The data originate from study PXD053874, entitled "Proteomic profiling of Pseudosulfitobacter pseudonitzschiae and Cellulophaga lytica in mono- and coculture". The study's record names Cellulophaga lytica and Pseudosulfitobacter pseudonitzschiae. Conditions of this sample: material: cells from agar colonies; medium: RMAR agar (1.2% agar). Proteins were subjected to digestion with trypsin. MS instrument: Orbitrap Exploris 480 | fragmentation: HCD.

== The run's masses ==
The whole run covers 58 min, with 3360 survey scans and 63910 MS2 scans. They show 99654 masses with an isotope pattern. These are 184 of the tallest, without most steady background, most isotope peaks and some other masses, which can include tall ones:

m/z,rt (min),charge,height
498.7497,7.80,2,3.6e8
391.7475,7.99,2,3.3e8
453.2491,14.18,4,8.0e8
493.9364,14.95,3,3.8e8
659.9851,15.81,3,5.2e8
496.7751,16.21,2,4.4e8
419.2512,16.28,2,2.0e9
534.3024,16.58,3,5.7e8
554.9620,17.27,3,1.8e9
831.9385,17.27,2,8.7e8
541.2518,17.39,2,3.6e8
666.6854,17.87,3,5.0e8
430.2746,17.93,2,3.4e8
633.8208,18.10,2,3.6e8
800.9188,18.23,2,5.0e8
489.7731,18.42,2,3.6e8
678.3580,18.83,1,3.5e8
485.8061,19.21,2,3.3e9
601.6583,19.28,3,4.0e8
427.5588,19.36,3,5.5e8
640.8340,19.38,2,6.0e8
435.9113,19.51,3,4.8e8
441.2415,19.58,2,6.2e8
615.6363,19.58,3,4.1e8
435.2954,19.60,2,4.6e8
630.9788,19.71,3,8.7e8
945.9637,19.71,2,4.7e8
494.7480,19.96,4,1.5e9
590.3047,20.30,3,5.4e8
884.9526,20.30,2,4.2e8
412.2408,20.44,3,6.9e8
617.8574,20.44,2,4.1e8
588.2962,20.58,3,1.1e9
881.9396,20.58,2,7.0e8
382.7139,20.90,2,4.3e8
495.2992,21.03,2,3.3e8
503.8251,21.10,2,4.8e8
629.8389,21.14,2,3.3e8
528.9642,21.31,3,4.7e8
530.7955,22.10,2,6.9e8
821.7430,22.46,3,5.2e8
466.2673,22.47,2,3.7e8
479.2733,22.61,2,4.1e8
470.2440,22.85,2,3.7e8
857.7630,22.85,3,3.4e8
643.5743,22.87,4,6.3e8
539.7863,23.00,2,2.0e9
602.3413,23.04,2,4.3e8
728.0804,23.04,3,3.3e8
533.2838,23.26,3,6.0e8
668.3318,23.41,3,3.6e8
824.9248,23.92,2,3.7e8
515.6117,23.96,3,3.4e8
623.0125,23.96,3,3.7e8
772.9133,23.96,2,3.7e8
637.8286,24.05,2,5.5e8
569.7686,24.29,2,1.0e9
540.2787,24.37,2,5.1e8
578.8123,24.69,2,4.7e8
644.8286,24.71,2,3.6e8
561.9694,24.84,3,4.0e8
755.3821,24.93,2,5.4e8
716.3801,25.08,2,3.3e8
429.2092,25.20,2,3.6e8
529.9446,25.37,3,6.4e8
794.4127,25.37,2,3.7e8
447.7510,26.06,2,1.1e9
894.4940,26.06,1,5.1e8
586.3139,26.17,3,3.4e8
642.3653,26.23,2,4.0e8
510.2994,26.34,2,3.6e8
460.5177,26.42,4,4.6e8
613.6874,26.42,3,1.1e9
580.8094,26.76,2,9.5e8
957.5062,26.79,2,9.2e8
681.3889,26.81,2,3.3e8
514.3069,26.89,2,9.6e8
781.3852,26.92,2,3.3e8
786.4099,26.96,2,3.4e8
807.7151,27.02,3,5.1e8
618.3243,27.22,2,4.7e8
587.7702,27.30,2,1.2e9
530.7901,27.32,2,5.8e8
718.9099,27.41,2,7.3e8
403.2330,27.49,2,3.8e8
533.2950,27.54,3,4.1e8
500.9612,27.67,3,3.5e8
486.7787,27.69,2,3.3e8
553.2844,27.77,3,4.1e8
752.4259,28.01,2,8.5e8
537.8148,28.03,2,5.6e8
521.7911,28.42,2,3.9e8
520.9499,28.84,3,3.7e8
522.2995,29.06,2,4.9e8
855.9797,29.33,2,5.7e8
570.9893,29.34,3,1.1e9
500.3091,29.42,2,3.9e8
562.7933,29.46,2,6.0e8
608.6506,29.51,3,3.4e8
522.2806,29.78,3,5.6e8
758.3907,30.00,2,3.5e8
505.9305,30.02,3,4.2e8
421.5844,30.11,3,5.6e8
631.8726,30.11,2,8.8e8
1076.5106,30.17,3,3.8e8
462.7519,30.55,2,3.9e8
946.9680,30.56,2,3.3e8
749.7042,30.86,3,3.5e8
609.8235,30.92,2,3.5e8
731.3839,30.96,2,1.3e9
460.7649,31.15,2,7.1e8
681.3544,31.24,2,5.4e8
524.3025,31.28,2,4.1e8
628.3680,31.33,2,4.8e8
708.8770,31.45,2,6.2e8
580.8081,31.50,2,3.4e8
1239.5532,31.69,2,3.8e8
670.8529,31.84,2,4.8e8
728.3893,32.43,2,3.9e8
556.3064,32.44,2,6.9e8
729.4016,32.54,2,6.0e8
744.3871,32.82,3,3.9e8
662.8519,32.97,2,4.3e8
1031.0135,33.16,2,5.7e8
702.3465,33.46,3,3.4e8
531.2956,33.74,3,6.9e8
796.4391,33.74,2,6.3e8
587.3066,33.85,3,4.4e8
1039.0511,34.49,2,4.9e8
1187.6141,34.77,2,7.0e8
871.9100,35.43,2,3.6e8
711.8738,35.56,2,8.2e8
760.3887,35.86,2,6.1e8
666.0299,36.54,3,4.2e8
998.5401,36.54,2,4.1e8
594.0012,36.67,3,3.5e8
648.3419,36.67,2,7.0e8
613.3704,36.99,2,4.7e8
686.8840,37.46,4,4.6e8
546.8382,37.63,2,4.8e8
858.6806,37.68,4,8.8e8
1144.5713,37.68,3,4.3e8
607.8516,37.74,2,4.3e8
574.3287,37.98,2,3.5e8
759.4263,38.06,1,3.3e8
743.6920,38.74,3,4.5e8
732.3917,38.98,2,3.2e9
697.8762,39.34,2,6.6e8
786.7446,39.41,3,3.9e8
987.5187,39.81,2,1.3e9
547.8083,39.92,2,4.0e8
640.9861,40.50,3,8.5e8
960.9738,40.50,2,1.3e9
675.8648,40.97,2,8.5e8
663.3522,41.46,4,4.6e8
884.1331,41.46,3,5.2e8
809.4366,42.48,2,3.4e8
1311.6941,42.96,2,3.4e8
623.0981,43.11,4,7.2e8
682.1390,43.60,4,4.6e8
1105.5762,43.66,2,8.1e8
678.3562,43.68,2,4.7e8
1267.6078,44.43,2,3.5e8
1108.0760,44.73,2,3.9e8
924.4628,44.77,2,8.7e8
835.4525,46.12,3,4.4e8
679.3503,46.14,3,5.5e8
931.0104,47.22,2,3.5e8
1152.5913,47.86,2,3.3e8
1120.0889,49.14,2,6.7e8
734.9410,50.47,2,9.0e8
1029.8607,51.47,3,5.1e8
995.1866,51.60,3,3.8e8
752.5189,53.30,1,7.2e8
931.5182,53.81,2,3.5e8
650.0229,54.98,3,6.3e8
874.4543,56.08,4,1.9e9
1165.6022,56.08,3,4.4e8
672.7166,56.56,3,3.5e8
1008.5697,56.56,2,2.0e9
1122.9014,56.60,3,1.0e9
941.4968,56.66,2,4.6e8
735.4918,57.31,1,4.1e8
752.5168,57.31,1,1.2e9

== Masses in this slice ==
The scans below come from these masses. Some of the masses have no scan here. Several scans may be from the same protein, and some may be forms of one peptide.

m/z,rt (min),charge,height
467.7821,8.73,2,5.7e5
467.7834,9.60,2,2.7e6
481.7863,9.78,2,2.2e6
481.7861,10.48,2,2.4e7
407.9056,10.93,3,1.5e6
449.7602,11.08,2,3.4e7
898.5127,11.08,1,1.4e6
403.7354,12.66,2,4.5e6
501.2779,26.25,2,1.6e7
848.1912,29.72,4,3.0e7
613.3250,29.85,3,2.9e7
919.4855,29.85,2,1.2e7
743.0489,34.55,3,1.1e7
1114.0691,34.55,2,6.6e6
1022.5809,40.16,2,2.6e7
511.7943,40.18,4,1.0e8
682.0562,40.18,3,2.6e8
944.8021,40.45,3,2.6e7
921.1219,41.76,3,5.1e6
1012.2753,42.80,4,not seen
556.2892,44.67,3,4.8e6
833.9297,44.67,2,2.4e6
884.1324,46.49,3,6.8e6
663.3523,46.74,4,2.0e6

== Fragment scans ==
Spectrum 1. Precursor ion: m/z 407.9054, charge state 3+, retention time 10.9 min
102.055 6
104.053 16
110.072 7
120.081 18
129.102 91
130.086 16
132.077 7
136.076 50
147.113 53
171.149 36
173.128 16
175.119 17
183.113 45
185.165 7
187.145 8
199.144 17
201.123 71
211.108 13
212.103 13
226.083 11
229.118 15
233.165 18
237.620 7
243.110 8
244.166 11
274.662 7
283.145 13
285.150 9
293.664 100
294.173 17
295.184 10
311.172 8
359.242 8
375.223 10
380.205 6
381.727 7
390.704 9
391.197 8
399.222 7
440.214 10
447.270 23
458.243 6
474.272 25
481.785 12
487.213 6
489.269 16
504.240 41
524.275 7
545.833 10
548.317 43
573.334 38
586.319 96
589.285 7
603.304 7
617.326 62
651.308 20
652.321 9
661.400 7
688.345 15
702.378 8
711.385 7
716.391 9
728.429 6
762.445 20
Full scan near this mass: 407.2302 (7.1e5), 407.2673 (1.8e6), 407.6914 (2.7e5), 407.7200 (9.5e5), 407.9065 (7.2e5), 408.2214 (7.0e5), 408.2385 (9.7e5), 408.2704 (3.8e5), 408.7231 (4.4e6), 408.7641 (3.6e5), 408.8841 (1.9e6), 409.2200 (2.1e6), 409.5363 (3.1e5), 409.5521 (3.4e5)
Matched peaks: {"104.053": "M immonium", "175.119": "y1", "274.662": "y5^2", "381.727": "y7^2", "447.270": "y4", "481.785": "y9^2", "545.833": "y10^2", "548.317": "y5", "661.400": "y6", "762.445": "y7"}
Best hit: MKSITITGSKR
Conf.: 90%

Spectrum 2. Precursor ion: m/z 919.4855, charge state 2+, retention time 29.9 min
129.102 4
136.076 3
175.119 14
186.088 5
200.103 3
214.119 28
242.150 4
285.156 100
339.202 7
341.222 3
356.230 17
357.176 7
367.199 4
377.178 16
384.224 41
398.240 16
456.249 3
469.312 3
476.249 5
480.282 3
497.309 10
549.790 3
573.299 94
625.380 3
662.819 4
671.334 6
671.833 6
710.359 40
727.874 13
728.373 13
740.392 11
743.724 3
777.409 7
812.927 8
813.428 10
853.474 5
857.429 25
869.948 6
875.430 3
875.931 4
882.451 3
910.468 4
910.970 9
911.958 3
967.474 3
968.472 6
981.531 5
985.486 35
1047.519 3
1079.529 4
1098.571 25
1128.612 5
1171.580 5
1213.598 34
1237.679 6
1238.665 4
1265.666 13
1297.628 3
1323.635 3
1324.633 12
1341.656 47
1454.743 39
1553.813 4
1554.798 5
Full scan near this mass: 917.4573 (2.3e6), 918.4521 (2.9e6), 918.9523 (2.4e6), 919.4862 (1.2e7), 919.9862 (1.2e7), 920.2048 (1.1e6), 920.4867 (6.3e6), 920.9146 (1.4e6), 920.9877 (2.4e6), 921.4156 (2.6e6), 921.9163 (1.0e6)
Matched peaks: {"175.119": "y1", "186.088": "NA internal", "214.119": "b2", "242.150": "IQ internal", "285.156": "b3", "356.230": "a4", "357.176": "IQD internal", "367.199": "b4-NH3", "377.178": "y3", "384.224": "b4", "398.240": "NAVI internal", "456.249": "VIQD internal", "469.312": "a5", "476.249": "y4", "480.282": "b5-NH3", "497.309": "b5", "549.790": "y9^2", "573.299": "y5", "662.819": "y11-NH3^2", "671.334": "y11^2", "671.833": "y11^2 13C", "710.359": "y6", "727.874": "y12^2", "728.373": "y12^2 13C", "740.392": "b7", "777.409": "y13^2", "812.927": "y14^2", "813.428": "y14^2 13C", "853.474": "b8", "857.429": "y7", "869.948": "y15^2", "910.970": "p-NH3^2", "967.474": "y8-H2O", "981.531": "b9", "985.486": "y8", "1098.571": "y9", "1128.612": "b10", "1213.598": "y10", "1265.666": "b11", "1323.635": "y11-H2O", "1324.633": "y11-NH3", "1341.656": "y11", "1454.743": "y12", "1553.813": "y13"}
Best hit: VNAVIQDIQFHPVSDR
Conf.: 99%

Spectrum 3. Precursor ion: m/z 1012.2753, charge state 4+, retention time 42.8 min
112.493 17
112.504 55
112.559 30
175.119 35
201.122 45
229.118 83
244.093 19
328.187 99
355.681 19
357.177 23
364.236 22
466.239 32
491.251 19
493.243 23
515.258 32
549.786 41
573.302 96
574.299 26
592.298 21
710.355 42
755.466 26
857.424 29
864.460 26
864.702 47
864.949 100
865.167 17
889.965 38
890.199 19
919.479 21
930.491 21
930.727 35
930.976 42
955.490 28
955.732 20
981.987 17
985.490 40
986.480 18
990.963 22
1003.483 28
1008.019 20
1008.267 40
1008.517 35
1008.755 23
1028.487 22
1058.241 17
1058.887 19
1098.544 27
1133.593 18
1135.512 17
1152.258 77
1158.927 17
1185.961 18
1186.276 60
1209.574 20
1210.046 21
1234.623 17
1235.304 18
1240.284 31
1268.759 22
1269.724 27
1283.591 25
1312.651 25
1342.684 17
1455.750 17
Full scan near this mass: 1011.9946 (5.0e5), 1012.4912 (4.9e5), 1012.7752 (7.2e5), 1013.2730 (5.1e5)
Against scan 2, the neutral mass is about 2208.12 Da heavier. The peaks in common include that scan's y1, y5, y6, y7, y8 and y9^2.
Matched peaks: {"175.119": "y1", "201.122": "a2", "229.118": "b2", "328.187": "b3", "355.681": "y6^2", "357.177": "LEN internal", "491.251": "b4", "493.243": "y8^2", "549.786": "y9^2", "573.302": "y5", "592.298": "b5", "710.355": "y6", "857.424": "y7", "919.479": "y16^2", "985.490": "y8", "1008.019": "p-NH3^4", "1008.267": "p-NH3^4 13C", "1008.517": "p-NH3^4 13C2", "1133.593": "y20^2", "1152.258": "y31^3", "1185.961": "y32^3", "1240.284": "y33^3"}
Best hit: DLVYTPNAHTVVIDLENGEKVNAVIQDIQFHPVSDR
Conf.: 90%

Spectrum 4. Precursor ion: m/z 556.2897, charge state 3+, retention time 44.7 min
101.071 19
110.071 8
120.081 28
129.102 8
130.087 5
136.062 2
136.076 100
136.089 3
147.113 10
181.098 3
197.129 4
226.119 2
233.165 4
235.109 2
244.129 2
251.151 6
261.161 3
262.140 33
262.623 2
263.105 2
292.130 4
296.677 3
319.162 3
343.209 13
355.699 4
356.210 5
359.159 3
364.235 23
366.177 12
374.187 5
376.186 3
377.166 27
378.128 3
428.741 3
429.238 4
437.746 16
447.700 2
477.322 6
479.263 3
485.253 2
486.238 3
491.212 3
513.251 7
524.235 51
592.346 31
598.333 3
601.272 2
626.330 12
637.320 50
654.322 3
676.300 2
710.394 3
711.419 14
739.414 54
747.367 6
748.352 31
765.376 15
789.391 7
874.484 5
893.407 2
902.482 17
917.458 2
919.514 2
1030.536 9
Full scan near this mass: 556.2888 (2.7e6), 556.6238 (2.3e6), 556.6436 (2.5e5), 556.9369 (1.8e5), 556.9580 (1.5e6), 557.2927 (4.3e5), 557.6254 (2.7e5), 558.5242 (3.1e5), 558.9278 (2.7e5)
Matched peaks: {"101.071": "Q immonium", "110.071": "H immonium", "120.081": "F immonium", "129.102": "y1-H2O", "130.087": "y1-NH3", "136.076": "Y immonium", "147.113": "y1", "233.165": "LF-CO internal", "235.109": "DF-CO internal", "244.129": "y2-H2O", "251.151": "IH internal", "261.161": "LF internal", "262.140": "y2", "262.623": "y4^2", "263.105": "DF internal", "292.130": "YQ internal", "296.677": "b5^2", "319.162": "y5^2", "359.159": "y3-H2O", "364.235": "b3", "366.177": "HID internal", "374.187": "y6-H2O^2", "376.186": "IDF internal", "377.166": "y3", "378.128": "FDD internal", "477.322": "b4", "479.263": "IHID internal", "491.212": "LFDD internal", "524.235": "y4", "592.346": "b5", "637.320": "y5", "711.419": "a6", "739.414": "b6", "747.367": "y6-H2O", "748.352": "y6-NH3", "765.376": "y6", "874.484": "a7", "902.482": "b7", "1030.536": "b8"}
Best hit: IIHIDFYQLFDDK
Conf.: 99%

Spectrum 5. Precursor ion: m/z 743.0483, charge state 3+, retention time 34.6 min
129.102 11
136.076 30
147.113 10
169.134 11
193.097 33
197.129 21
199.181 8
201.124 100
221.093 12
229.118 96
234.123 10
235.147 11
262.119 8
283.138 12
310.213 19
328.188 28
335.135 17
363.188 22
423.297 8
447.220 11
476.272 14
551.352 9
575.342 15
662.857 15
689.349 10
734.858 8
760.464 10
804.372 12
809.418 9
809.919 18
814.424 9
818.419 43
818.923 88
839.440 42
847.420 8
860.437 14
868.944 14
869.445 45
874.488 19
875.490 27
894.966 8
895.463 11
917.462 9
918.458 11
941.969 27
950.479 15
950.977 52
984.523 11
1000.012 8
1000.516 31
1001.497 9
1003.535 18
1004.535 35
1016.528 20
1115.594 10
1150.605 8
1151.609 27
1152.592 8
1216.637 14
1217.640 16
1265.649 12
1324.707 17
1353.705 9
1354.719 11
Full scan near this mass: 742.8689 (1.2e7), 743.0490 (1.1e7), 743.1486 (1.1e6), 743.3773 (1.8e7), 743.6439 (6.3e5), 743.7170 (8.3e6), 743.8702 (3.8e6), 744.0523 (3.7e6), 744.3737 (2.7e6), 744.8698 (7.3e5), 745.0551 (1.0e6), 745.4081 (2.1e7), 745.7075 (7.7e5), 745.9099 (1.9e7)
Matched peaks: {"129.102": "y1-H2O", "136.076": "Y immonium", "147.113": "y1", "201.124": "a2", "229.118": "b2", "328.188": "b3", "447.220": "y4", "689.349": "b6", "804.372": "y7", "809.418": "y15-H2O^2", "809.919": "y15-NH3^2", "818.419": "y15^2", "860.437": "y16-NH3^2", "868.944": "y16^2", "917.462": "y8", "941.969": "y17-NH3^2", "950.479": "y17^2", "1000.012": "y18^2", "1016.528": "y9", "1115.594": "y10", "1216.637": "y11", "1217.640": "y11 13C", "1353.705": "y12", "1354.719": "y12 13C"}
Best hit: DLVYTPNAHTVVIDLENGEK
Conf.: 99%
Further peaks fit a co-eluting peptide: GYNFEDAIVISEK (2+, m/z 742.87): b2 221.093, b3 335.135, y3 363.188, y4 476.272, y5 575.342, y8 874.488, y9 1003.535, y10 1150.605

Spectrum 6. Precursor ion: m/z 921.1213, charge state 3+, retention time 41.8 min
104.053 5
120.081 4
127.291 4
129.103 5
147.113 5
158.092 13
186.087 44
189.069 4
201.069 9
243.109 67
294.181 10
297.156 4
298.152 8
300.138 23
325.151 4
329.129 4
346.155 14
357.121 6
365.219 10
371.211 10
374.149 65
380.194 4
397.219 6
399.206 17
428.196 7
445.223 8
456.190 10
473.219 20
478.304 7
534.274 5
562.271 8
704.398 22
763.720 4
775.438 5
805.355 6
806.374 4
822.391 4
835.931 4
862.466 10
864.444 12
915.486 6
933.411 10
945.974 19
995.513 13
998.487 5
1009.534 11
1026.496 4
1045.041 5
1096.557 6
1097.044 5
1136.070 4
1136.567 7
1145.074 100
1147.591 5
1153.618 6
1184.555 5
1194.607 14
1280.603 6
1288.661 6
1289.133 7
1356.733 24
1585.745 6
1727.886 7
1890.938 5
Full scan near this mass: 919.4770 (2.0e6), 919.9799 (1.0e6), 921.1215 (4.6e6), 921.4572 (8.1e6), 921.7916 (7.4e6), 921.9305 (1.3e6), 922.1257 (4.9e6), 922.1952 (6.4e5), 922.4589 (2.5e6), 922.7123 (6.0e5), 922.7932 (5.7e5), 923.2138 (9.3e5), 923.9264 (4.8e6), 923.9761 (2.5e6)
Matched peaks: {"104.053": "M immonium", "120.081": "F immonium", "129.103": "y1-H2O", "147.113": "y1", "158.092": "a2", "186.087": "b2", "189.069": "GM internal", "201.069": "PC internal", "243.109": "b3", "294.181": "y2", "300.138": "VPC internal", "346.155": "a4", "357.121": "b4-NH3", "365.219": "y3", "374.149": "b4", "399.206": "VPCV internal", "445.223": "a5", "456.190": "b5-NH3", "473.219": "b5", "478.304": "y4", "562.271": "PCVVY internal", "704.398": "y6", "775.438": "y7", "835.931": "y15^2", "862.466": "y8", "864.444": "y16^2", "945.974": "y17^2", "995.513": "y18^2", "1009.534": "y9", "1045.041": "y19^2", "1136.070": "y21-H2O^2", "1136.567": "y21-NH3^2", "1145.074": "y21^2", "1194.607": "y22^2", "1356.733": "y12", "1727.886": "y16", "1890.938": "y17"}
Best hit: NAGMVPCVVYGGEQPLHFSAPELAFK
Conf.: 90%

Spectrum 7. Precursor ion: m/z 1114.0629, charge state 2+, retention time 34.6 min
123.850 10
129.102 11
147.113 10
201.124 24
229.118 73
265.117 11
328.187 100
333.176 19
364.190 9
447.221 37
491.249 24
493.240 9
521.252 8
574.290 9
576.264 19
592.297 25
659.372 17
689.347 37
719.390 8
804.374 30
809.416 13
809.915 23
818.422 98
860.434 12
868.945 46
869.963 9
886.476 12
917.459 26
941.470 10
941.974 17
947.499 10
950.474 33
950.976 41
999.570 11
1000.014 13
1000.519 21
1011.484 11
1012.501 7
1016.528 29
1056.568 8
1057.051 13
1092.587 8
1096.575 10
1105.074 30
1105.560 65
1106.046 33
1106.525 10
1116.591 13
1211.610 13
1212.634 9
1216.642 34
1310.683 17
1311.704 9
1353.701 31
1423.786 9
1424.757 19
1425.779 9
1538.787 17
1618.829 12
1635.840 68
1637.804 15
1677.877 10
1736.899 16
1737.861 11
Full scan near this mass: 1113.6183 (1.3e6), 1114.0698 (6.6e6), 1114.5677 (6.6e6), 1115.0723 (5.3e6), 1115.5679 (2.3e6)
The same neutral mass as scan 5, at another charge and at about the same time. The peaks in common include scan 5's y8, y9, y11, y12, y15^2, y16^2, y17^2 and y18^2.
Matched peaks: {"129.102": "y1-H2O", "147.113": "y1", "201.124": "a2", "229.118": "b2", "265.117": "YT internal", "328.187": "b3", "333.176": "y3", "364.190": "VYT internal", "447.221": "y4", "491.249": "b4", "574.290": "b5-H2O", "576.264": "y5", "592.297": "b5", "689.347": "b6", "804.374": "y7", "809.416": "y15-H2O^2", "809.915": "y15-NH3^2", "818.422": "y15^2", "860.434": "y16-NH3^2", "868.945": "y16^2", "917.459": "y8", "941.470": "y17-H2O^2", "941.974": "y17-NH3^2", "950.474": "y17^2", "950.976": "y17^2 13C", "1000.014": "y18^2", "1000.519": "y18^2 13C", "1011.484": "b9", "1016.528": "y9", "1056.568": "y19^2", "1105.074": "p-H2O^2", "1105.560": "p-NH3^2", "1211.610": "b11", "1216.642": "y11", "1310.683": "b12", "1353.701": "y12", "1424.757": "y13", "1538.787": "b14", "1618.829": "y15-NH3", "1635.840": "y15", "1736.899": "y16"}
Best hit: DLVYTPNAHTVVIDLENGEK
Conf.: 90%

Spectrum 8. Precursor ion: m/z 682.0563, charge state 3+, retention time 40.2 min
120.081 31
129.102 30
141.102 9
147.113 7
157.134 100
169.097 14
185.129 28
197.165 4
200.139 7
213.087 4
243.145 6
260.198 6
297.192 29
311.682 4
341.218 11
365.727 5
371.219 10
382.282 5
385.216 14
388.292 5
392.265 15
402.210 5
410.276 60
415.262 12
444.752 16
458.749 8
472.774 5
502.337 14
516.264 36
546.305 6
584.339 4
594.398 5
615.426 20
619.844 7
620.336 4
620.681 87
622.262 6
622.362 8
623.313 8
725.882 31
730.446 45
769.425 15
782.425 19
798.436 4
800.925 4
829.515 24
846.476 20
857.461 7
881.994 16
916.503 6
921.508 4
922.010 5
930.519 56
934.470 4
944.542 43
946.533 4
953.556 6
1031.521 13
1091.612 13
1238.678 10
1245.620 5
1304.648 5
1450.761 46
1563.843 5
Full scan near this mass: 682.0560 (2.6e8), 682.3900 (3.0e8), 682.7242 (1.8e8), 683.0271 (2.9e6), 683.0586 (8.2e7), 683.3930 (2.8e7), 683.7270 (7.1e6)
Matched peaks: {"120.081": "F immonium", "129.102": "y1-H2O", "141.102": "PA-CO internal", "147.113": "y1", "157.134": "a2", "169.097": "PA internal", "185.129": "b2", "200.139": "AK internal", "213.087": "PD internal", "243.145": "NK internal", "260.198": "y2", "297.192": "PAK internal", "365.727": "y6^2", "388.292": "y3", "410.276": "LPAK internal", "415.262": "y7^2", "472.774": "y8^2", "502.337": "y4", "546.305": "y9^2", "594.398": "b6", "615.426": "y5", "619.844": "y10^2", "620.681": "y16^3", "725.882": "y12^2", "730.446": "y6", "782.425": "y13^2", "829.515": "y7", "846.476": "y14^2", "881.994": "y15^2", "921.508": "y16-H2O^2", "922.010": "y16-NH3^2", "930.519": "y16^2", "944.542": "y8", "1091.612": "y9", "1238.678": "y10", "1450.761": "y12", "1563.843": "y13"}
Best hit: ALPAKLPDFFDVDINKLK
Conf.: 99%

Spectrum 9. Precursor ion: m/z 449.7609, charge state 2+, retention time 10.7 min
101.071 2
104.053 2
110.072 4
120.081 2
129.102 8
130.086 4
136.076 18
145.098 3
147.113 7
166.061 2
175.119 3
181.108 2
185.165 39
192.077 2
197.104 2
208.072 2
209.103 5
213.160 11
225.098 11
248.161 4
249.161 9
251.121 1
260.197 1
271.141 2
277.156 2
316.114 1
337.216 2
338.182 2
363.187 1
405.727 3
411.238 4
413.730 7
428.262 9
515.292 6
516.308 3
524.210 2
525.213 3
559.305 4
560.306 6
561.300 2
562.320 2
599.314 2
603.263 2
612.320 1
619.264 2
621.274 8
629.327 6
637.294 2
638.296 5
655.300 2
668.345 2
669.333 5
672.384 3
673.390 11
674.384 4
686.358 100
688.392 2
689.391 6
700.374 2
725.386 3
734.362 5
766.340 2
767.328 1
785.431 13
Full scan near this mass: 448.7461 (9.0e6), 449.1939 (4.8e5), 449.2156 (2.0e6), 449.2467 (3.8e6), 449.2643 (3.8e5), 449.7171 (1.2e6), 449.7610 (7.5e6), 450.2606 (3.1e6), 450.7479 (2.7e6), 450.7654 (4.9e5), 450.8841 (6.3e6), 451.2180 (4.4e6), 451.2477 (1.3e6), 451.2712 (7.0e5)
Matched peaks: {"175.119": "y1", "185.165": "a2", "213.160": "b2", "271.141": "VGN internal", "411.238": "y4-NH3", "428.262": "y4", "515.292": "y5", "668.345": "y7-H2O", "669.333": "y7-NH3", "686.358": "y7", "785.431": "y8"}
Best hit: LVGNSPGVR
Conf.: 99%

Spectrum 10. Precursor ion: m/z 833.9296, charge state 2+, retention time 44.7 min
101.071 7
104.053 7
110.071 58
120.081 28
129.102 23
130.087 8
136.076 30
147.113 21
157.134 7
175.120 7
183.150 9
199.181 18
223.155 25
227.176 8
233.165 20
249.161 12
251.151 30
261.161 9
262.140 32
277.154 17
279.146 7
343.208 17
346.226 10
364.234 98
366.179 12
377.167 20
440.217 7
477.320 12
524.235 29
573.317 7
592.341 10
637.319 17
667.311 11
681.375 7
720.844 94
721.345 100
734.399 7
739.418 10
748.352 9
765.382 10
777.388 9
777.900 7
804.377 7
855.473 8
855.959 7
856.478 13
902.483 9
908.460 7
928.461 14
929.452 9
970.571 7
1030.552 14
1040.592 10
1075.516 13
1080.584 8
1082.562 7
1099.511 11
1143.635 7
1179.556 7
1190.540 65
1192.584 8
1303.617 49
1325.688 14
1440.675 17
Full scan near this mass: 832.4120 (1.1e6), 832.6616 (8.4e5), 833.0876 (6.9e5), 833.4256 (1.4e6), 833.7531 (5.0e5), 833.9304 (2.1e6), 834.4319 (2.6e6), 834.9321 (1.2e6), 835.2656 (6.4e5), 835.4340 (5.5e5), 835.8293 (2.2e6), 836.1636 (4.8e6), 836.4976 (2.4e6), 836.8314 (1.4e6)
Same neutral mass as scan 4, at another charge and at about the same time. The peaks in common include that scan's b7, b8, y1, y2, y3, y4, y5 and y6.
Matched peaks: {"101.071": "Q immonium", "110.071": "H immonium", "120.081": "F immonium", "129.102": "y1-H2O", "130.087": "y1-NH3", "136.076": "Y immonium", "147.113": "y1", "199.181": "a2", "223.155": "IH-CO internal", "227.176": "b2", "233.165": "LF-CO internal", "251.151": "IH internal", "261.161": "LF internal", "262.140": "y2", "346.226": "b3-H2O", "364.234": "b3", "366.179": "HID internal", "377.167": "y3", "477.320": "b4", "524.235": "y4", "592.341": "b5", "637.319": "y5", "720.844": "y11^2", "721.345": "y11^2 13C", "739.418": "b6", "748.352": "y6-NH3", "765.382": "y6", "777.388": "y12^2", "902.483": "b7", "1030.552": "b8", "1075.516": "y8", "1143.635": "b9", "1190.540": "y9", "1303.617": "y10", "1440.675": "y11"}
Best hit: IIHIDFYQLFDDK
Conf.: 99%

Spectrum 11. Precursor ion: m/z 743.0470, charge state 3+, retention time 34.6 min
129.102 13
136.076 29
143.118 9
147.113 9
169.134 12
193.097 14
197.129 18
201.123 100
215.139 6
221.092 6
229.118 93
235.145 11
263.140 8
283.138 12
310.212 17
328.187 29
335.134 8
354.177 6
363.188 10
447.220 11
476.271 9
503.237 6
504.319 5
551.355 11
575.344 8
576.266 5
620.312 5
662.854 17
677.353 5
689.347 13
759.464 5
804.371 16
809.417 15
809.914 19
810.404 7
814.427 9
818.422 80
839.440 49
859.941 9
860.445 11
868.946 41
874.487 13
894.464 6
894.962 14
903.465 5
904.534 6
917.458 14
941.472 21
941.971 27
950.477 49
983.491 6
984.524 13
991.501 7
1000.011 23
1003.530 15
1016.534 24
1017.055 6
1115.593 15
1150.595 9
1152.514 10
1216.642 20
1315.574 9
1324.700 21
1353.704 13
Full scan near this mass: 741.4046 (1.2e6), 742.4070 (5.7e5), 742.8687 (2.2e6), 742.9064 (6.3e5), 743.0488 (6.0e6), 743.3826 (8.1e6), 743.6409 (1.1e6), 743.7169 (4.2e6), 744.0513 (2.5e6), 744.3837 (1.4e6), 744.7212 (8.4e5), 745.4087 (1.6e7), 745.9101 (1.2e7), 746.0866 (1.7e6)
The same precursor as scan 5 and at about the same time. The peaks in common include that scan's y9, y10, y11, y12, y15^2, y16^2, y17^2 and y18^2.
Matched peaks: {"129.102": "y1-H2O", "136.076": "Y immonium", "147.113": "y1", "201.123": "a2", "229.118": "b2", "235.145": "VY-CO internal", "263.140": "VY internal", "283.138": "PNA internal", "328.187": "b3", "447.220": "y4", "576.266": "y5", "620.312": "PNAHTV internal", "677.353": "y12^2", "689.347": "b6", "804.371": "y7", "809.417": "y15-H2O^2", "809.914": "y15-NH3^2", "818.422": "y15^2", "859.941": "y16-H2O^2", "860.445": "y16-H2O^2 13C", "868.946": "y16^2", "917.458": "y8", "941.472": "y17-H2O^2", "941.971": "y17-NH3^2", "950.477": "y17^2", "991.501": "y18-NH3^2", "1000.011": "y18^2", "1016.534": "y9", "1115.593": "y10", "1216.642": "y11", "1353.704": "y12"}
Best hit: DLVYTPNAHTVVIDLENGEK
Conf.: 99%
Further peaks fit a co-eluting peptide: GYNFEDAIVISEK (2+, m/z 742.87): b2 221.092, b3 335.134, y3 363.188, y4 476.271, y5 575.344, y7 759.464, y8 874.487, y9 1003.530, y10 1150.595

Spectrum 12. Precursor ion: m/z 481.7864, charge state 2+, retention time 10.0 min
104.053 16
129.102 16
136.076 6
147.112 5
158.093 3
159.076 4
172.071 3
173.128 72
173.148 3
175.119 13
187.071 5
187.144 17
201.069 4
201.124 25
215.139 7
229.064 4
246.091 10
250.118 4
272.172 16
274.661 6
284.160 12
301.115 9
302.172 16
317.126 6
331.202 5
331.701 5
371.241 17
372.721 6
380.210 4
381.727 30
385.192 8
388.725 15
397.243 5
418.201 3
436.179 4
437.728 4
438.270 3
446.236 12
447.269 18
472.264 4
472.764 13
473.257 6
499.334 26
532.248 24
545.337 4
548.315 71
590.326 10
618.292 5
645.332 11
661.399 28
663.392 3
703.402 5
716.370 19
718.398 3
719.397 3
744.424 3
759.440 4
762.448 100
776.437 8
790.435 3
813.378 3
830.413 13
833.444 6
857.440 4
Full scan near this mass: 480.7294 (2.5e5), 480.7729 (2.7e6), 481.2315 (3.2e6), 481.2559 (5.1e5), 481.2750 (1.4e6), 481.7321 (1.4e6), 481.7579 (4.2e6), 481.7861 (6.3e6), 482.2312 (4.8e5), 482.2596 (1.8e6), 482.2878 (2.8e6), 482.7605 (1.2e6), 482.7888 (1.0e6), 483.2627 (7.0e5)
Compared with scan 1, this peptide measures about 259.14 Da lighter. Shared peaks include scan 1's y1, y4, y5, y5^2, y6, y7 and y7^2.
Matched peaks: {"158.093": "y1-NH3", "159.076": "TG internal", "173.128": "a2", "175.119": "y1", "187.144": "IT-CO internal", "201.124": "b2", "215.139": "IT internal", "274.661": "y5^2", "284.160": "b3-H2O", "302.172": "b3", "331.202": "y6^2", "372.721": "y7-H2O^2", "381.727": "y7^2", "397.243": "b4-H2O", "438.270": "y8^2", "447.269": "y4", "548.315": "y5", "661.399": "y6", "762.448": "y7"}
Best hit: SITITGSKR
Conf.: 99%

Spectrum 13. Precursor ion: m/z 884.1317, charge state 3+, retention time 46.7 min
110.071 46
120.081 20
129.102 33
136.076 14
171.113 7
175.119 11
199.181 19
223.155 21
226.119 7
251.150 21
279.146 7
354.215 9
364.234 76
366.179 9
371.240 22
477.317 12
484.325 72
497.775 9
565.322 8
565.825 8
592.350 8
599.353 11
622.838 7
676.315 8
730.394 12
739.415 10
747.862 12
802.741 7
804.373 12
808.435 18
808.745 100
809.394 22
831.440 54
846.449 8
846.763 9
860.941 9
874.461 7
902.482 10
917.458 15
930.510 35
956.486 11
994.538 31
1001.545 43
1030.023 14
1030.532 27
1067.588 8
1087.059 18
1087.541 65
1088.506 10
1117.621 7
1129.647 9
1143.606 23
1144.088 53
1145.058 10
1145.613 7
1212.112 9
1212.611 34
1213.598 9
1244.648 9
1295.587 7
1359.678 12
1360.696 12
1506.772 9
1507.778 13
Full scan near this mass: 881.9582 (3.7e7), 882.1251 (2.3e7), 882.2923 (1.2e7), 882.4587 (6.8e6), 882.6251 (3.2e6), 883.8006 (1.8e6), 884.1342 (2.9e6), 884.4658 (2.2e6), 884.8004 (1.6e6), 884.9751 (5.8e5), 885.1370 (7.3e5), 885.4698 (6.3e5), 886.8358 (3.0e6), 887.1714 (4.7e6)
Matched peaks: {"110.071": "H immonium", "120.081": "F immonium", "136.076": "Y immonium", "171.113": "AV internal", "175.119": "y1", "199.181": "a2", "223.155": "IH-CO internal", "251.150": "IH internal", "354.215": "y3-NH3", "364.234": "b3", "366.179": "HID internal", "371.240": "y3", "477.317": "b4", "484.325": "y4", "565.322": "y10^2", "565.825": "y10^2 13C", "592.350": "b5", "599.353": "y5", "622.838": "y11^2", "730.394": "y6", "739.415": "b6", "831.440": "y7", "874.461": "y15^2", "902.482": "b7", "930.510": "y8", "1001.545": "y9", "1030.532": "b8", "1129.647": "y10", "1143.606": "b9", "1212.112": "y20^2", "1212.611": "y20^2 13C", "1244.648": "y11", "1359.678": "y12", "1506.772": "y13", "1507.778": "y13 13C"}
Best hit: IIHIDFYQLFDDKAVTMDIPVR picked at isotope +1
Conf.: 95%
Other contenders: IIHIDFYQ[Deamidated]LFDDKAVTMDIPVR (confidence 5%)

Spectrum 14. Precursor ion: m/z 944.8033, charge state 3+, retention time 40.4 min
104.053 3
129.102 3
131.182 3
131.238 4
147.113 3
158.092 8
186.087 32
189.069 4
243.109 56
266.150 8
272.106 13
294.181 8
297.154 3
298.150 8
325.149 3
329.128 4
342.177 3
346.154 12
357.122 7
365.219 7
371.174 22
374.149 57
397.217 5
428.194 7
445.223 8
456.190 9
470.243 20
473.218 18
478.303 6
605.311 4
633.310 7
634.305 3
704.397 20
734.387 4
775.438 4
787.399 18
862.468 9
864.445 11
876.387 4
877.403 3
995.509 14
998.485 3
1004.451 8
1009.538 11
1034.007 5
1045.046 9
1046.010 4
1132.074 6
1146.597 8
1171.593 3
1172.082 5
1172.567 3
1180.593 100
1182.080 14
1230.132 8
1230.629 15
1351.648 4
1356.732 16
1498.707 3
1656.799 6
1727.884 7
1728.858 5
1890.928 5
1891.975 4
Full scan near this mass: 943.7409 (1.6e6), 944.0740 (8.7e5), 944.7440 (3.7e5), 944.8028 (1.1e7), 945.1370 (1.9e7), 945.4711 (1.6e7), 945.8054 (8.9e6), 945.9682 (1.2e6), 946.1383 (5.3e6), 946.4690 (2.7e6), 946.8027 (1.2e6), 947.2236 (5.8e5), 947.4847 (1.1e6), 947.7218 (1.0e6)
Against scan 6, this peptide measures about 71.05 Da heavier. Shared peaks include that scan's y8, y9, y12, y16, y16^2, y17, y18^2 and y19^2. Moved by the same mass, divided by the ion's charge: scan 6's y21^2 to 1180.593, y22^2 to 1230.132.
Matched peaks: {"104.053": "M immonium", "129.102": "y1-H2O", "147.113": "y1", "158.092": "a2", "186.087": "b2", "189.069": "GM internal", "243.109": "b3", "272.106": "PC[+71.0371] internal", "294.181": "y2", "346.154": "a4", "357.122": "b4-NH3", "365.219": "y3", "371.174": "VPC[+71.0371] internal", "374.149": "b4", "445.223": "a5", "456.190": "b5-NH3", "470.243": "VPC[+71.0371]V internal", "473.218": "b5", "478.303": "y4", "633.310": "PC[+71.0371]VVY internal", "704.397": "y6", "734.387": "y13-NH3^2", "775.438": "y7", "862.468": "y8", "864.445": "y16^2", "995.509": "y18^2", "1009.538": "y9", "1045.046": "y19^2", "1132.074": "y20^2", "1146.597": "y10", "1171.593": "y21-H2O^2", "1172.082": "y21-NH3^2", "1180.593": "y21^2", "1230.132": "y22^2", "1230.629": "y22^2 13C", "1356.732": "y12", "1727.884": "y16", "1890.928": "y17"}
Best hit: NAGMVPC[+71.0371]VVYGGEQPLHFSAPELAFK
Conf.: 90%

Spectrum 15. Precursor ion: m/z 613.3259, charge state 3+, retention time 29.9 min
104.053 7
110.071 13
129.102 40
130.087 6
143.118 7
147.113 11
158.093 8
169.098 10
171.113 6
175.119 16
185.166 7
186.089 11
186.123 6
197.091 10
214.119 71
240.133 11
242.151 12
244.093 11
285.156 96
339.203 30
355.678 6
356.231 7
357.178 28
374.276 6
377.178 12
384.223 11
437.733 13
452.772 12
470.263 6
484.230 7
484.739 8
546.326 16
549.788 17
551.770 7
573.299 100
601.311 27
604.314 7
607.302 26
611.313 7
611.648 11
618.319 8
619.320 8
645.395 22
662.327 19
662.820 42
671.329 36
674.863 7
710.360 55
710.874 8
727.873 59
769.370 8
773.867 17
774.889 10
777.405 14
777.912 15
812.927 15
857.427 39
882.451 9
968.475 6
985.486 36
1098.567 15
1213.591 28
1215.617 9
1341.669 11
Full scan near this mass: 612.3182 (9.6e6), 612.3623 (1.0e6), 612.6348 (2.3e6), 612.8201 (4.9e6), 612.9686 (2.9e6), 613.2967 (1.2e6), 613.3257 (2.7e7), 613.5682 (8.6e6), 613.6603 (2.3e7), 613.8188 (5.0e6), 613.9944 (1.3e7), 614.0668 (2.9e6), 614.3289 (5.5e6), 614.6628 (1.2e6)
The same neutral mass as scan 2, at another charge and at about the same time. The peaks in common include scan 2's y8, y9, y9^2, y10, y11^2, y12^2, y13^2 and y14^2.
Matched peaks: {"110.071": "H immonium", "143.118": "AV-CO internal", "158.093": "y1-NH3", "171.113": "AV internal", "175.119": "y1", "186.089": "NA internal", "186.123": "a2", "197.091": "b2-NH3", "214.119": "b2", "242.151": "IQ internal", "244.093": "QD internal", "285.156": "b3", "356.231": "a4", "357.178": "IQD internal", "377.178": "y3", "384.223": "b4", "470.263": "IQDI internal", "549.788": "y9^2", "573.299": "y5", "607.302": "y10^2", "662.327": "y11-H2O^2", "662.820": "y11-NH3^2", "671.329": "y11^2", "710.360": "y6", "727.873": "y12^2", "777.405": "y13^2", "777.912": "y13^2 13C", "812.927": "y14^2", "857.427": "y7", "985.486": "y8", "1098.567": "y9", "1213.591": "y10"}
Best hit: VNAVIQDIQFHPVSDR
Conf.: 99%

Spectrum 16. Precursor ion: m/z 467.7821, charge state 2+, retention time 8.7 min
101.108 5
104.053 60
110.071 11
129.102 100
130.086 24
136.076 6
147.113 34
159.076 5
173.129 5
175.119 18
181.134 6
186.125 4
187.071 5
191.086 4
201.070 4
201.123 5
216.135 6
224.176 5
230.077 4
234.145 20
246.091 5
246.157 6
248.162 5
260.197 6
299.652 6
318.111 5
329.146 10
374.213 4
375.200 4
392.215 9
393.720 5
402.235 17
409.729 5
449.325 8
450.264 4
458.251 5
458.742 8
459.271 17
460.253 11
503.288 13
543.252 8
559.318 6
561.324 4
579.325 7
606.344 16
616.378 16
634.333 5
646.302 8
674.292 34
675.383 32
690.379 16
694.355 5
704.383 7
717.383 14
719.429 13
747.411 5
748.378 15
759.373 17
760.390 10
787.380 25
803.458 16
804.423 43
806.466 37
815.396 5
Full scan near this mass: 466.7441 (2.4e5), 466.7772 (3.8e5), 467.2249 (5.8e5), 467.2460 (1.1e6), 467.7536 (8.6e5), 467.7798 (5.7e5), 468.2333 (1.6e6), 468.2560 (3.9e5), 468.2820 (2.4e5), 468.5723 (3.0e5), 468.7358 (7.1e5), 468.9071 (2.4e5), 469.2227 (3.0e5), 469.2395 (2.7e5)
Matched peaks: {"101.108": "a1", "129.102": "y1-H2O", "130.086": "y1-NH3", "147.113": "y1", "216.135": "b2", "234.145": "y2", "392.215": "y4", "459.271": "p-NH3^2", "606.344": "y6", "719.429": "y7", "806.466": "y8"}
Best hit: KSITITGSK
Conf.: 99%

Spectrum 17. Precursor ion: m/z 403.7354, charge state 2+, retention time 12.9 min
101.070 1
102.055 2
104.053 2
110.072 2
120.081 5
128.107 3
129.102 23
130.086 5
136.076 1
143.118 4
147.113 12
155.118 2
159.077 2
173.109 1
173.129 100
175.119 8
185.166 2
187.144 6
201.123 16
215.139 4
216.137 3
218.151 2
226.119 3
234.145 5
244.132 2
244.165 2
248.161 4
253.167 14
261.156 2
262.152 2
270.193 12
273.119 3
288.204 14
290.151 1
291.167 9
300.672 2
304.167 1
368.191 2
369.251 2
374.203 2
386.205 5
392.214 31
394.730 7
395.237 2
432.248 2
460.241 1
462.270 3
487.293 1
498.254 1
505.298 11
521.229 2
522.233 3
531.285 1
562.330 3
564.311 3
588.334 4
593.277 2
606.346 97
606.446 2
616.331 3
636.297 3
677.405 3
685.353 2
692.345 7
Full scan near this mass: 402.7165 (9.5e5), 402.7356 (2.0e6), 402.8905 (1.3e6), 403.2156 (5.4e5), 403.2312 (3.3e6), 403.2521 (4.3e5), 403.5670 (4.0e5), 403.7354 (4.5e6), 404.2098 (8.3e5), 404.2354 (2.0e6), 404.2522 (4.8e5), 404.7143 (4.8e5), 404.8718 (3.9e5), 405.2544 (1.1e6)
Compared with scan 16, this peptide measures about 128.09 Da lighter. The peaks in common include scan 16's y1, y2, y4 and y6.
Matched peaks: {"129.102": "y1-H2O", "130.086": "y1-NH3", "147.113": "y1", "159.077": "TG internal", "173.129": "a2", "187.144": "IT-CO internal", "201.123": "b2", "215.139": "IT internal", "216.137": "y2-H2O", "234.145": "y2", "291.167": "y3", "374.203": "y4-H2O", "392.214": "y4", "394.730": "p-H2O^2", "487.293": "y5-H2O", "505.298": "y5", "588.334": "y6-H2O", "606.346": "y6"}
Best hit: SITITGSK
Conf.: 99%

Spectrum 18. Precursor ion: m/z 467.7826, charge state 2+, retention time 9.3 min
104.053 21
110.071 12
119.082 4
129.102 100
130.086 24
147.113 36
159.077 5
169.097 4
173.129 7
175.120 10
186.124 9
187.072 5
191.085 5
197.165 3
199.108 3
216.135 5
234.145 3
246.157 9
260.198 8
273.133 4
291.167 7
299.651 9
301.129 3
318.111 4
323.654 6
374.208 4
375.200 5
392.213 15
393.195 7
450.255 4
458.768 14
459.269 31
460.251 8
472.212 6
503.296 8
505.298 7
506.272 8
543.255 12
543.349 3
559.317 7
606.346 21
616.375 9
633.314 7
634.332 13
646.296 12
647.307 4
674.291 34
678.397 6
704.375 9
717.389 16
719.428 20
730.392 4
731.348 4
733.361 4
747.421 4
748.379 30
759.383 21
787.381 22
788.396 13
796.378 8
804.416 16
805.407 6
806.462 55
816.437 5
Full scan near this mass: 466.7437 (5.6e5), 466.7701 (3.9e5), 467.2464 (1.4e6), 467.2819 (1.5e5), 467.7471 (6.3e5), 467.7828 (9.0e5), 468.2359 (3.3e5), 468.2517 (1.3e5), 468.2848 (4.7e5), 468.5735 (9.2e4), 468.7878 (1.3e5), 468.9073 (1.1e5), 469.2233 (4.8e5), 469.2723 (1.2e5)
The same precursor as scan 16. The peaks in common include that scan's b2, y1, y2, y4, y6, y7 and y8.
Matched peaks: {"129.102": "y1-H2O", "130.086": "y1-NH3", "147.113": "y1", "199.108": "b2-NH3", "216.135": "b2", "234.145": "y2", "291.167": "y3", "374.208": "y4-H2O", "392.213": "y4", "459.269": "p-NH3^2", "505.298": "y5", "543.349": "b5", "606.346": "y6", "719.428": "y7", "806.462": "y8"}
Best hit: KSITITGSK
Conf.: 99%
Further peaks fit a co-eluting peptide: DAMLKEAR (2+, m/z 467.25): y1 175.120, b2 187.072, y2 246.157, b3 318.111, y3 375.200, y4 503.296, y5 616.375, y6 747.421

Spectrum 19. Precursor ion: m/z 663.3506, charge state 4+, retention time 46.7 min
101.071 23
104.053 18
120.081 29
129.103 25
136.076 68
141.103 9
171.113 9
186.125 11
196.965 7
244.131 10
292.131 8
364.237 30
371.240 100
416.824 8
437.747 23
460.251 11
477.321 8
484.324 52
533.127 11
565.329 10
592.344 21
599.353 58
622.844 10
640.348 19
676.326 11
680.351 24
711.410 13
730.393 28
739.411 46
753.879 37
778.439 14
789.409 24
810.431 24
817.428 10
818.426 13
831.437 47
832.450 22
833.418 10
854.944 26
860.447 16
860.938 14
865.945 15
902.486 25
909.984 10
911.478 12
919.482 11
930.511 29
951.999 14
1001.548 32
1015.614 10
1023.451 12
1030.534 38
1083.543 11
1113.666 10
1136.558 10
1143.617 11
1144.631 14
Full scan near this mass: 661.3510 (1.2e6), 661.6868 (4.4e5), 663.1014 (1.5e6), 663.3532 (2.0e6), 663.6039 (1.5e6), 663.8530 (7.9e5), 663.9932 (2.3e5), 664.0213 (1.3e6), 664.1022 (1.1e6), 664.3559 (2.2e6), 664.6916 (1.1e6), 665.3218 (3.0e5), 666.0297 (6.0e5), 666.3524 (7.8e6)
Matched peaks: {"101.071": "Q immonium", "104.053": "M immonium", "120.081": "F immonium", "136.076": "Y immonium", "171.113": "AV internal", "186.125": "y3^2", "244.131": "DK internal", "292.131": "YQ internal", "364.237": "b3", "371.240": "y3", "477.321": "b4", "484.324": "y4", "565.329": "y10^2", "592.344": "b5", "599.353": "y5", "622.844": "y11^2", "680.351": "y12^2", "730.393": "y6", "739.411": "b6", "753.879": "y13^2", "810.431": "y14^2", "831.437": "y7", "860.447": "b14^2", "865.945": "y15-NH3^2", "902.486": "b7", "909.984": "b15^2", "930.511": "y8", "951.999": "b16-NH3^2", "1001.548": "y9", "1030.534": "b8", "1083.543": "b18^2", "1143.617": "b9"}
Best hit: IIHIDFYQLFDDKAVTMDIPVR picked at isotope +1
Conf.: 99%

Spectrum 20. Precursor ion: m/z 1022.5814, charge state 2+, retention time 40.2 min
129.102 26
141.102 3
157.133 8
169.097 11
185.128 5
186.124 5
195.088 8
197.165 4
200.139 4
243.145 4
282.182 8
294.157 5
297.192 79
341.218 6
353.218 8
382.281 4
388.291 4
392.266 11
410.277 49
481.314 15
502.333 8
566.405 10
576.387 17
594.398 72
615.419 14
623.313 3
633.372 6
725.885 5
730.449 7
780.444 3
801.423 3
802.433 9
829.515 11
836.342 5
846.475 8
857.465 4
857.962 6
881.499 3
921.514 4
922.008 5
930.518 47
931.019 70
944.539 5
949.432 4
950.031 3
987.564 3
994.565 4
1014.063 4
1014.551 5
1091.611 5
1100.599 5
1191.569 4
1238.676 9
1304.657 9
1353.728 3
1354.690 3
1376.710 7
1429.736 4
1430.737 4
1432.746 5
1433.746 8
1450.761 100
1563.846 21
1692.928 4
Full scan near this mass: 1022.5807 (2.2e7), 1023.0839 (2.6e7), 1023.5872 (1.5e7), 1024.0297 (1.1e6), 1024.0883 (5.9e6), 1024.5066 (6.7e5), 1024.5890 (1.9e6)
The same neutral mass as scan 8, at another charge and at about the same time. Shared peaks include scan 8's y8, y9, y10, y12, y12^2, y13, y14^2 and y16^2.
Matched peaks: {"129.102": "y1-H2O", "141.102": "PA-CO internal", "157.133": "a2", "169.097": "PA internal", "185.128": "b2", "200.139": "AK internal", "243.145": "NK internal", "282.182": "b3", "297.192": "PAK internal", "353.218": "b4", "388.291": "y3", "410.277": "LPAK internal", "481.314": "b5", "502.333": "y4", "566.405": "a6", "576.387": "b6-H2O", "594.398": "b6", "615.419": "y5", "725.885": "y12^2", "730.449": "y6", "829.515": "y7", "846.475": "y14^2", "921.514": "y16-H2O^2", "922.008": "y16-NH3^2", "930.518": "y16^2", "931.019": "y16^2 13C", "944.539": "y8", "1014.063": "p-NH3^2", "1091.611": "y9", "1238.676": "y10", "1429.736": "b13", "1430.737": "b13 13C", "1432.746": "y12-H2O", "1433.746": "y12-NH3", "1450.761": "y12", "1563.846": "y13"}
Best hit: ALPAKLPDFFDVDINKLK
Conf.: 99%

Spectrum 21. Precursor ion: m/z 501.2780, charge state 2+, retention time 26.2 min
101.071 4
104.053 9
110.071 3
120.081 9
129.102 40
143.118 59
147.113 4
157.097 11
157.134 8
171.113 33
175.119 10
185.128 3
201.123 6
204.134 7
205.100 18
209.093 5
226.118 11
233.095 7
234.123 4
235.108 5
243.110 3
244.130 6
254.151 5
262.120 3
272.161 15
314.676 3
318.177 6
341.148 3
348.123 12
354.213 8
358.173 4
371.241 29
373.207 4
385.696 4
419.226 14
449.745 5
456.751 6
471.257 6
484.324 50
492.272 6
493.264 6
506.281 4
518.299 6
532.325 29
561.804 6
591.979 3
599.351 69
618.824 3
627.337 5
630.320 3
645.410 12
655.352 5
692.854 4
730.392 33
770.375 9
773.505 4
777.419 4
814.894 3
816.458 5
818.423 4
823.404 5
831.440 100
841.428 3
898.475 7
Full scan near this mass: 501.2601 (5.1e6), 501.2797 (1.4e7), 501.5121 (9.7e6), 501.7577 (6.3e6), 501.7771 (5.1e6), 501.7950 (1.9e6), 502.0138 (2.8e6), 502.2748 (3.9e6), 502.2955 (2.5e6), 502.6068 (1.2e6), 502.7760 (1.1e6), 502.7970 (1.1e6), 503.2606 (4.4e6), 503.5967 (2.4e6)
Matched peaks: {"104.053": "M immonium", "143.118": "a2", "171.113": "b2", "175.119": "y1", "201.123": "VT internal", "205.100": "TM-CO internal", "233.095": "TM internal", "254.151": "b3-H2O", "272.161": "b3", "348.123": "TMD internal", "354.213": "y3-NH3", "371.241": "y3", "456.751": "y8-H2O^2", "484.324": "y4", "492.272": "p-H2O^2", "599.351": "y5", "730.392": "y6", "831.440": "y7"}
Best hit: AVTMDIPVR
Conf.: 95%
Further peaks fit a co-eluting peptide: IDKNFMNQIKDHVTNGK (4+, m/z 501.26): y1 147.113, y2 204.134, y3 318.177, y4 419.226, b4 471.257, y6 655.352, y7 770.375, y8 898.475

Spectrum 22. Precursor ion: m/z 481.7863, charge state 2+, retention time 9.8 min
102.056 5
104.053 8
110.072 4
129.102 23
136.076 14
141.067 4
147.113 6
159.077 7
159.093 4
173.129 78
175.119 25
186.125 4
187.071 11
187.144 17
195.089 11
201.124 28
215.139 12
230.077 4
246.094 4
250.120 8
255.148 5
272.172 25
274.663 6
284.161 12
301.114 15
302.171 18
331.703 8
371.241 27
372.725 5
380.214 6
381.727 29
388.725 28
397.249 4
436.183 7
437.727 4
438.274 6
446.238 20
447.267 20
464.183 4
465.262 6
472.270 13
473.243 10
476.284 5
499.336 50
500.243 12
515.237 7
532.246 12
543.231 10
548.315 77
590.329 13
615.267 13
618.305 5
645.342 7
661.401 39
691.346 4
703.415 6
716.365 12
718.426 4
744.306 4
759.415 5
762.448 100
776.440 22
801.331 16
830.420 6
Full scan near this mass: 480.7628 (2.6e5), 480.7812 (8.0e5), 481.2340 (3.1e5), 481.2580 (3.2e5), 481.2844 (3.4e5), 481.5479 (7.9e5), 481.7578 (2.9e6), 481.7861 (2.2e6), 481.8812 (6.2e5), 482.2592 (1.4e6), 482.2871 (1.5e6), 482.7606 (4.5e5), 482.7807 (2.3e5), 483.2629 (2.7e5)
Same precursor as scan 12 and at about the same time. The peaks in common include scan 12's y1, y4, y5, y5^2, y6, y7, y7^2 and y8^2.
Matched peaks: {"141.067": "TG-H2O internal", "159.077": "TG internal", "173.129": "a2", "175.119": "y1", "187.144": "IT-CO internal", "201.124": "b2", "215.139": "IT internal", "274.663": "y5^2", "284.161": "b3-H2O", "302.171": "b3", "372.725": "y7-H2O^2", "381.727": "y7^2", "397.249": "b4-H2O", "438.274": "y8^2", "447.267": "y4", "548.315": "y5", "661.401": "y6", "762.448": "y7"}
Best hit: SITITGSKR
Conf.: 99%
Further peaks fit a co-eluting peptide: GHQGYVGEDGMHR (3+, m/z 481.55): b2 195.089, y4 500.243, b5 543.231, y5 615.267, y6 744.306, y7 801.331

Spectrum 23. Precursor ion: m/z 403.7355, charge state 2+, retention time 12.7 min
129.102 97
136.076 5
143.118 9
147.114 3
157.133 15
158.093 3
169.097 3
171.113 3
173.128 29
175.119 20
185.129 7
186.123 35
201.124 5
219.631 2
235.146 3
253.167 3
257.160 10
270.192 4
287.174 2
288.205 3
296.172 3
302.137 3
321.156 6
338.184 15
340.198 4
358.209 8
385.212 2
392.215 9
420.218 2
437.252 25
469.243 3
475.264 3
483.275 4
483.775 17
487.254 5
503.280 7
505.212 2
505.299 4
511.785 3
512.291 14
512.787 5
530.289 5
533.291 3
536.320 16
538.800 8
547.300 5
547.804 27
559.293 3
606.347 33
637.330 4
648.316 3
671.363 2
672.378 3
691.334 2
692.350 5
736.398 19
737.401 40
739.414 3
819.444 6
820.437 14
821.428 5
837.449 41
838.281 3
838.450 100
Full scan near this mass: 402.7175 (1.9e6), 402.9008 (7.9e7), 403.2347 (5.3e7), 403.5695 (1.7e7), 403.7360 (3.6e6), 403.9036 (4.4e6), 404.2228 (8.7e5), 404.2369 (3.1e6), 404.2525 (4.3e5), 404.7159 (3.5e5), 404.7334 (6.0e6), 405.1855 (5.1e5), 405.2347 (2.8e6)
Same precursor as scan 17 and at about the same time. Shared peaks include that scan's b2, y1, y4, y5 and y6.
Matched peaks: {"129.102": "y1-H2O", "147.114": "y1", "173.128": "a2", "201.124": "b2", "392.215": "y4", "505.299": "y5", "606.347": "y6"}
Best hit: SITITGSK
Conf.: 90%

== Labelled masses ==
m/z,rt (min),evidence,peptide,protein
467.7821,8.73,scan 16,KSITITGSK,rplY
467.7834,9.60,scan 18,KSITITGSK,rplY
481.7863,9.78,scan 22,SITITGSKR,rplY
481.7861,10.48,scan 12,SITITGSKR,rplY
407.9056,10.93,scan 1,MKSITITGSKR,rplY
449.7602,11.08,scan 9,LVGNSPGVR,rplY
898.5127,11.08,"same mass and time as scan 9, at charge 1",LVGNSPGVR,rplY
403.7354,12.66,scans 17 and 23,SITITGSK,rplY
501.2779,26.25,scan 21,AVTMDIPVR,rplY
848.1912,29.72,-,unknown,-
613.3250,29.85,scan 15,VNAVIQDIQFHPVSDR,rplY
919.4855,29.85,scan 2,VNAVIQDIQFHPVSDR,rplY
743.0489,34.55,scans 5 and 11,DLVYTPNAHTVVIDLENGEK,rplY
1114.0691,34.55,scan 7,DLVYTPNAHTVVIDLENGEK,rplY
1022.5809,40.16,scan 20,ALPAKLPDFFDVDINKLK,rplY
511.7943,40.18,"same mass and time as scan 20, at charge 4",ALPAKLPDFFDVDINKLK,rplY
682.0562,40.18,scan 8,ALPAKLPDFFDVDINKLK,rplY
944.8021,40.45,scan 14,NAGMVPC[+71.0371]VVYGGEQPLHFSAPELAFK,rplY
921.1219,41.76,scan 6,NAGMVPCVVYGGEQPLHFSAPELAFK,rplY
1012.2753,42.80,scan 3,DLVYTPNAHTVVIDLENGEKVNAVIQDIQFHPVSDR,rplY
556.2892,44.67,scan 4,IIHIDFYQLFDDK,rplY
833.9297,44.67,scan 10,IIHIDFYQLFDDK,rplY
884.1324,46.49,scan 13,IIHIDFYQLFDDKAVTMDIPVR picked at isotope +1,rplY
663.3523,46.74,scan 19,IIHIDFYQLFDDKAVTMDIPVR picked at isotope +1,rplY

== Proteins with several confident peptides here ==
- Scans 1, 2, 3, 4, 5, 6, 7, 8, 9, 10, 11, 12, 13, 14, 15, 16, 17, 18, 19, 20, 21, 22 and 23: 13 peptides of Large ribosomal subunit protein bL25 (rplY, F0RBH4). These scans cover residues 1-11, 24-116 and 132-149 of its 203 residues.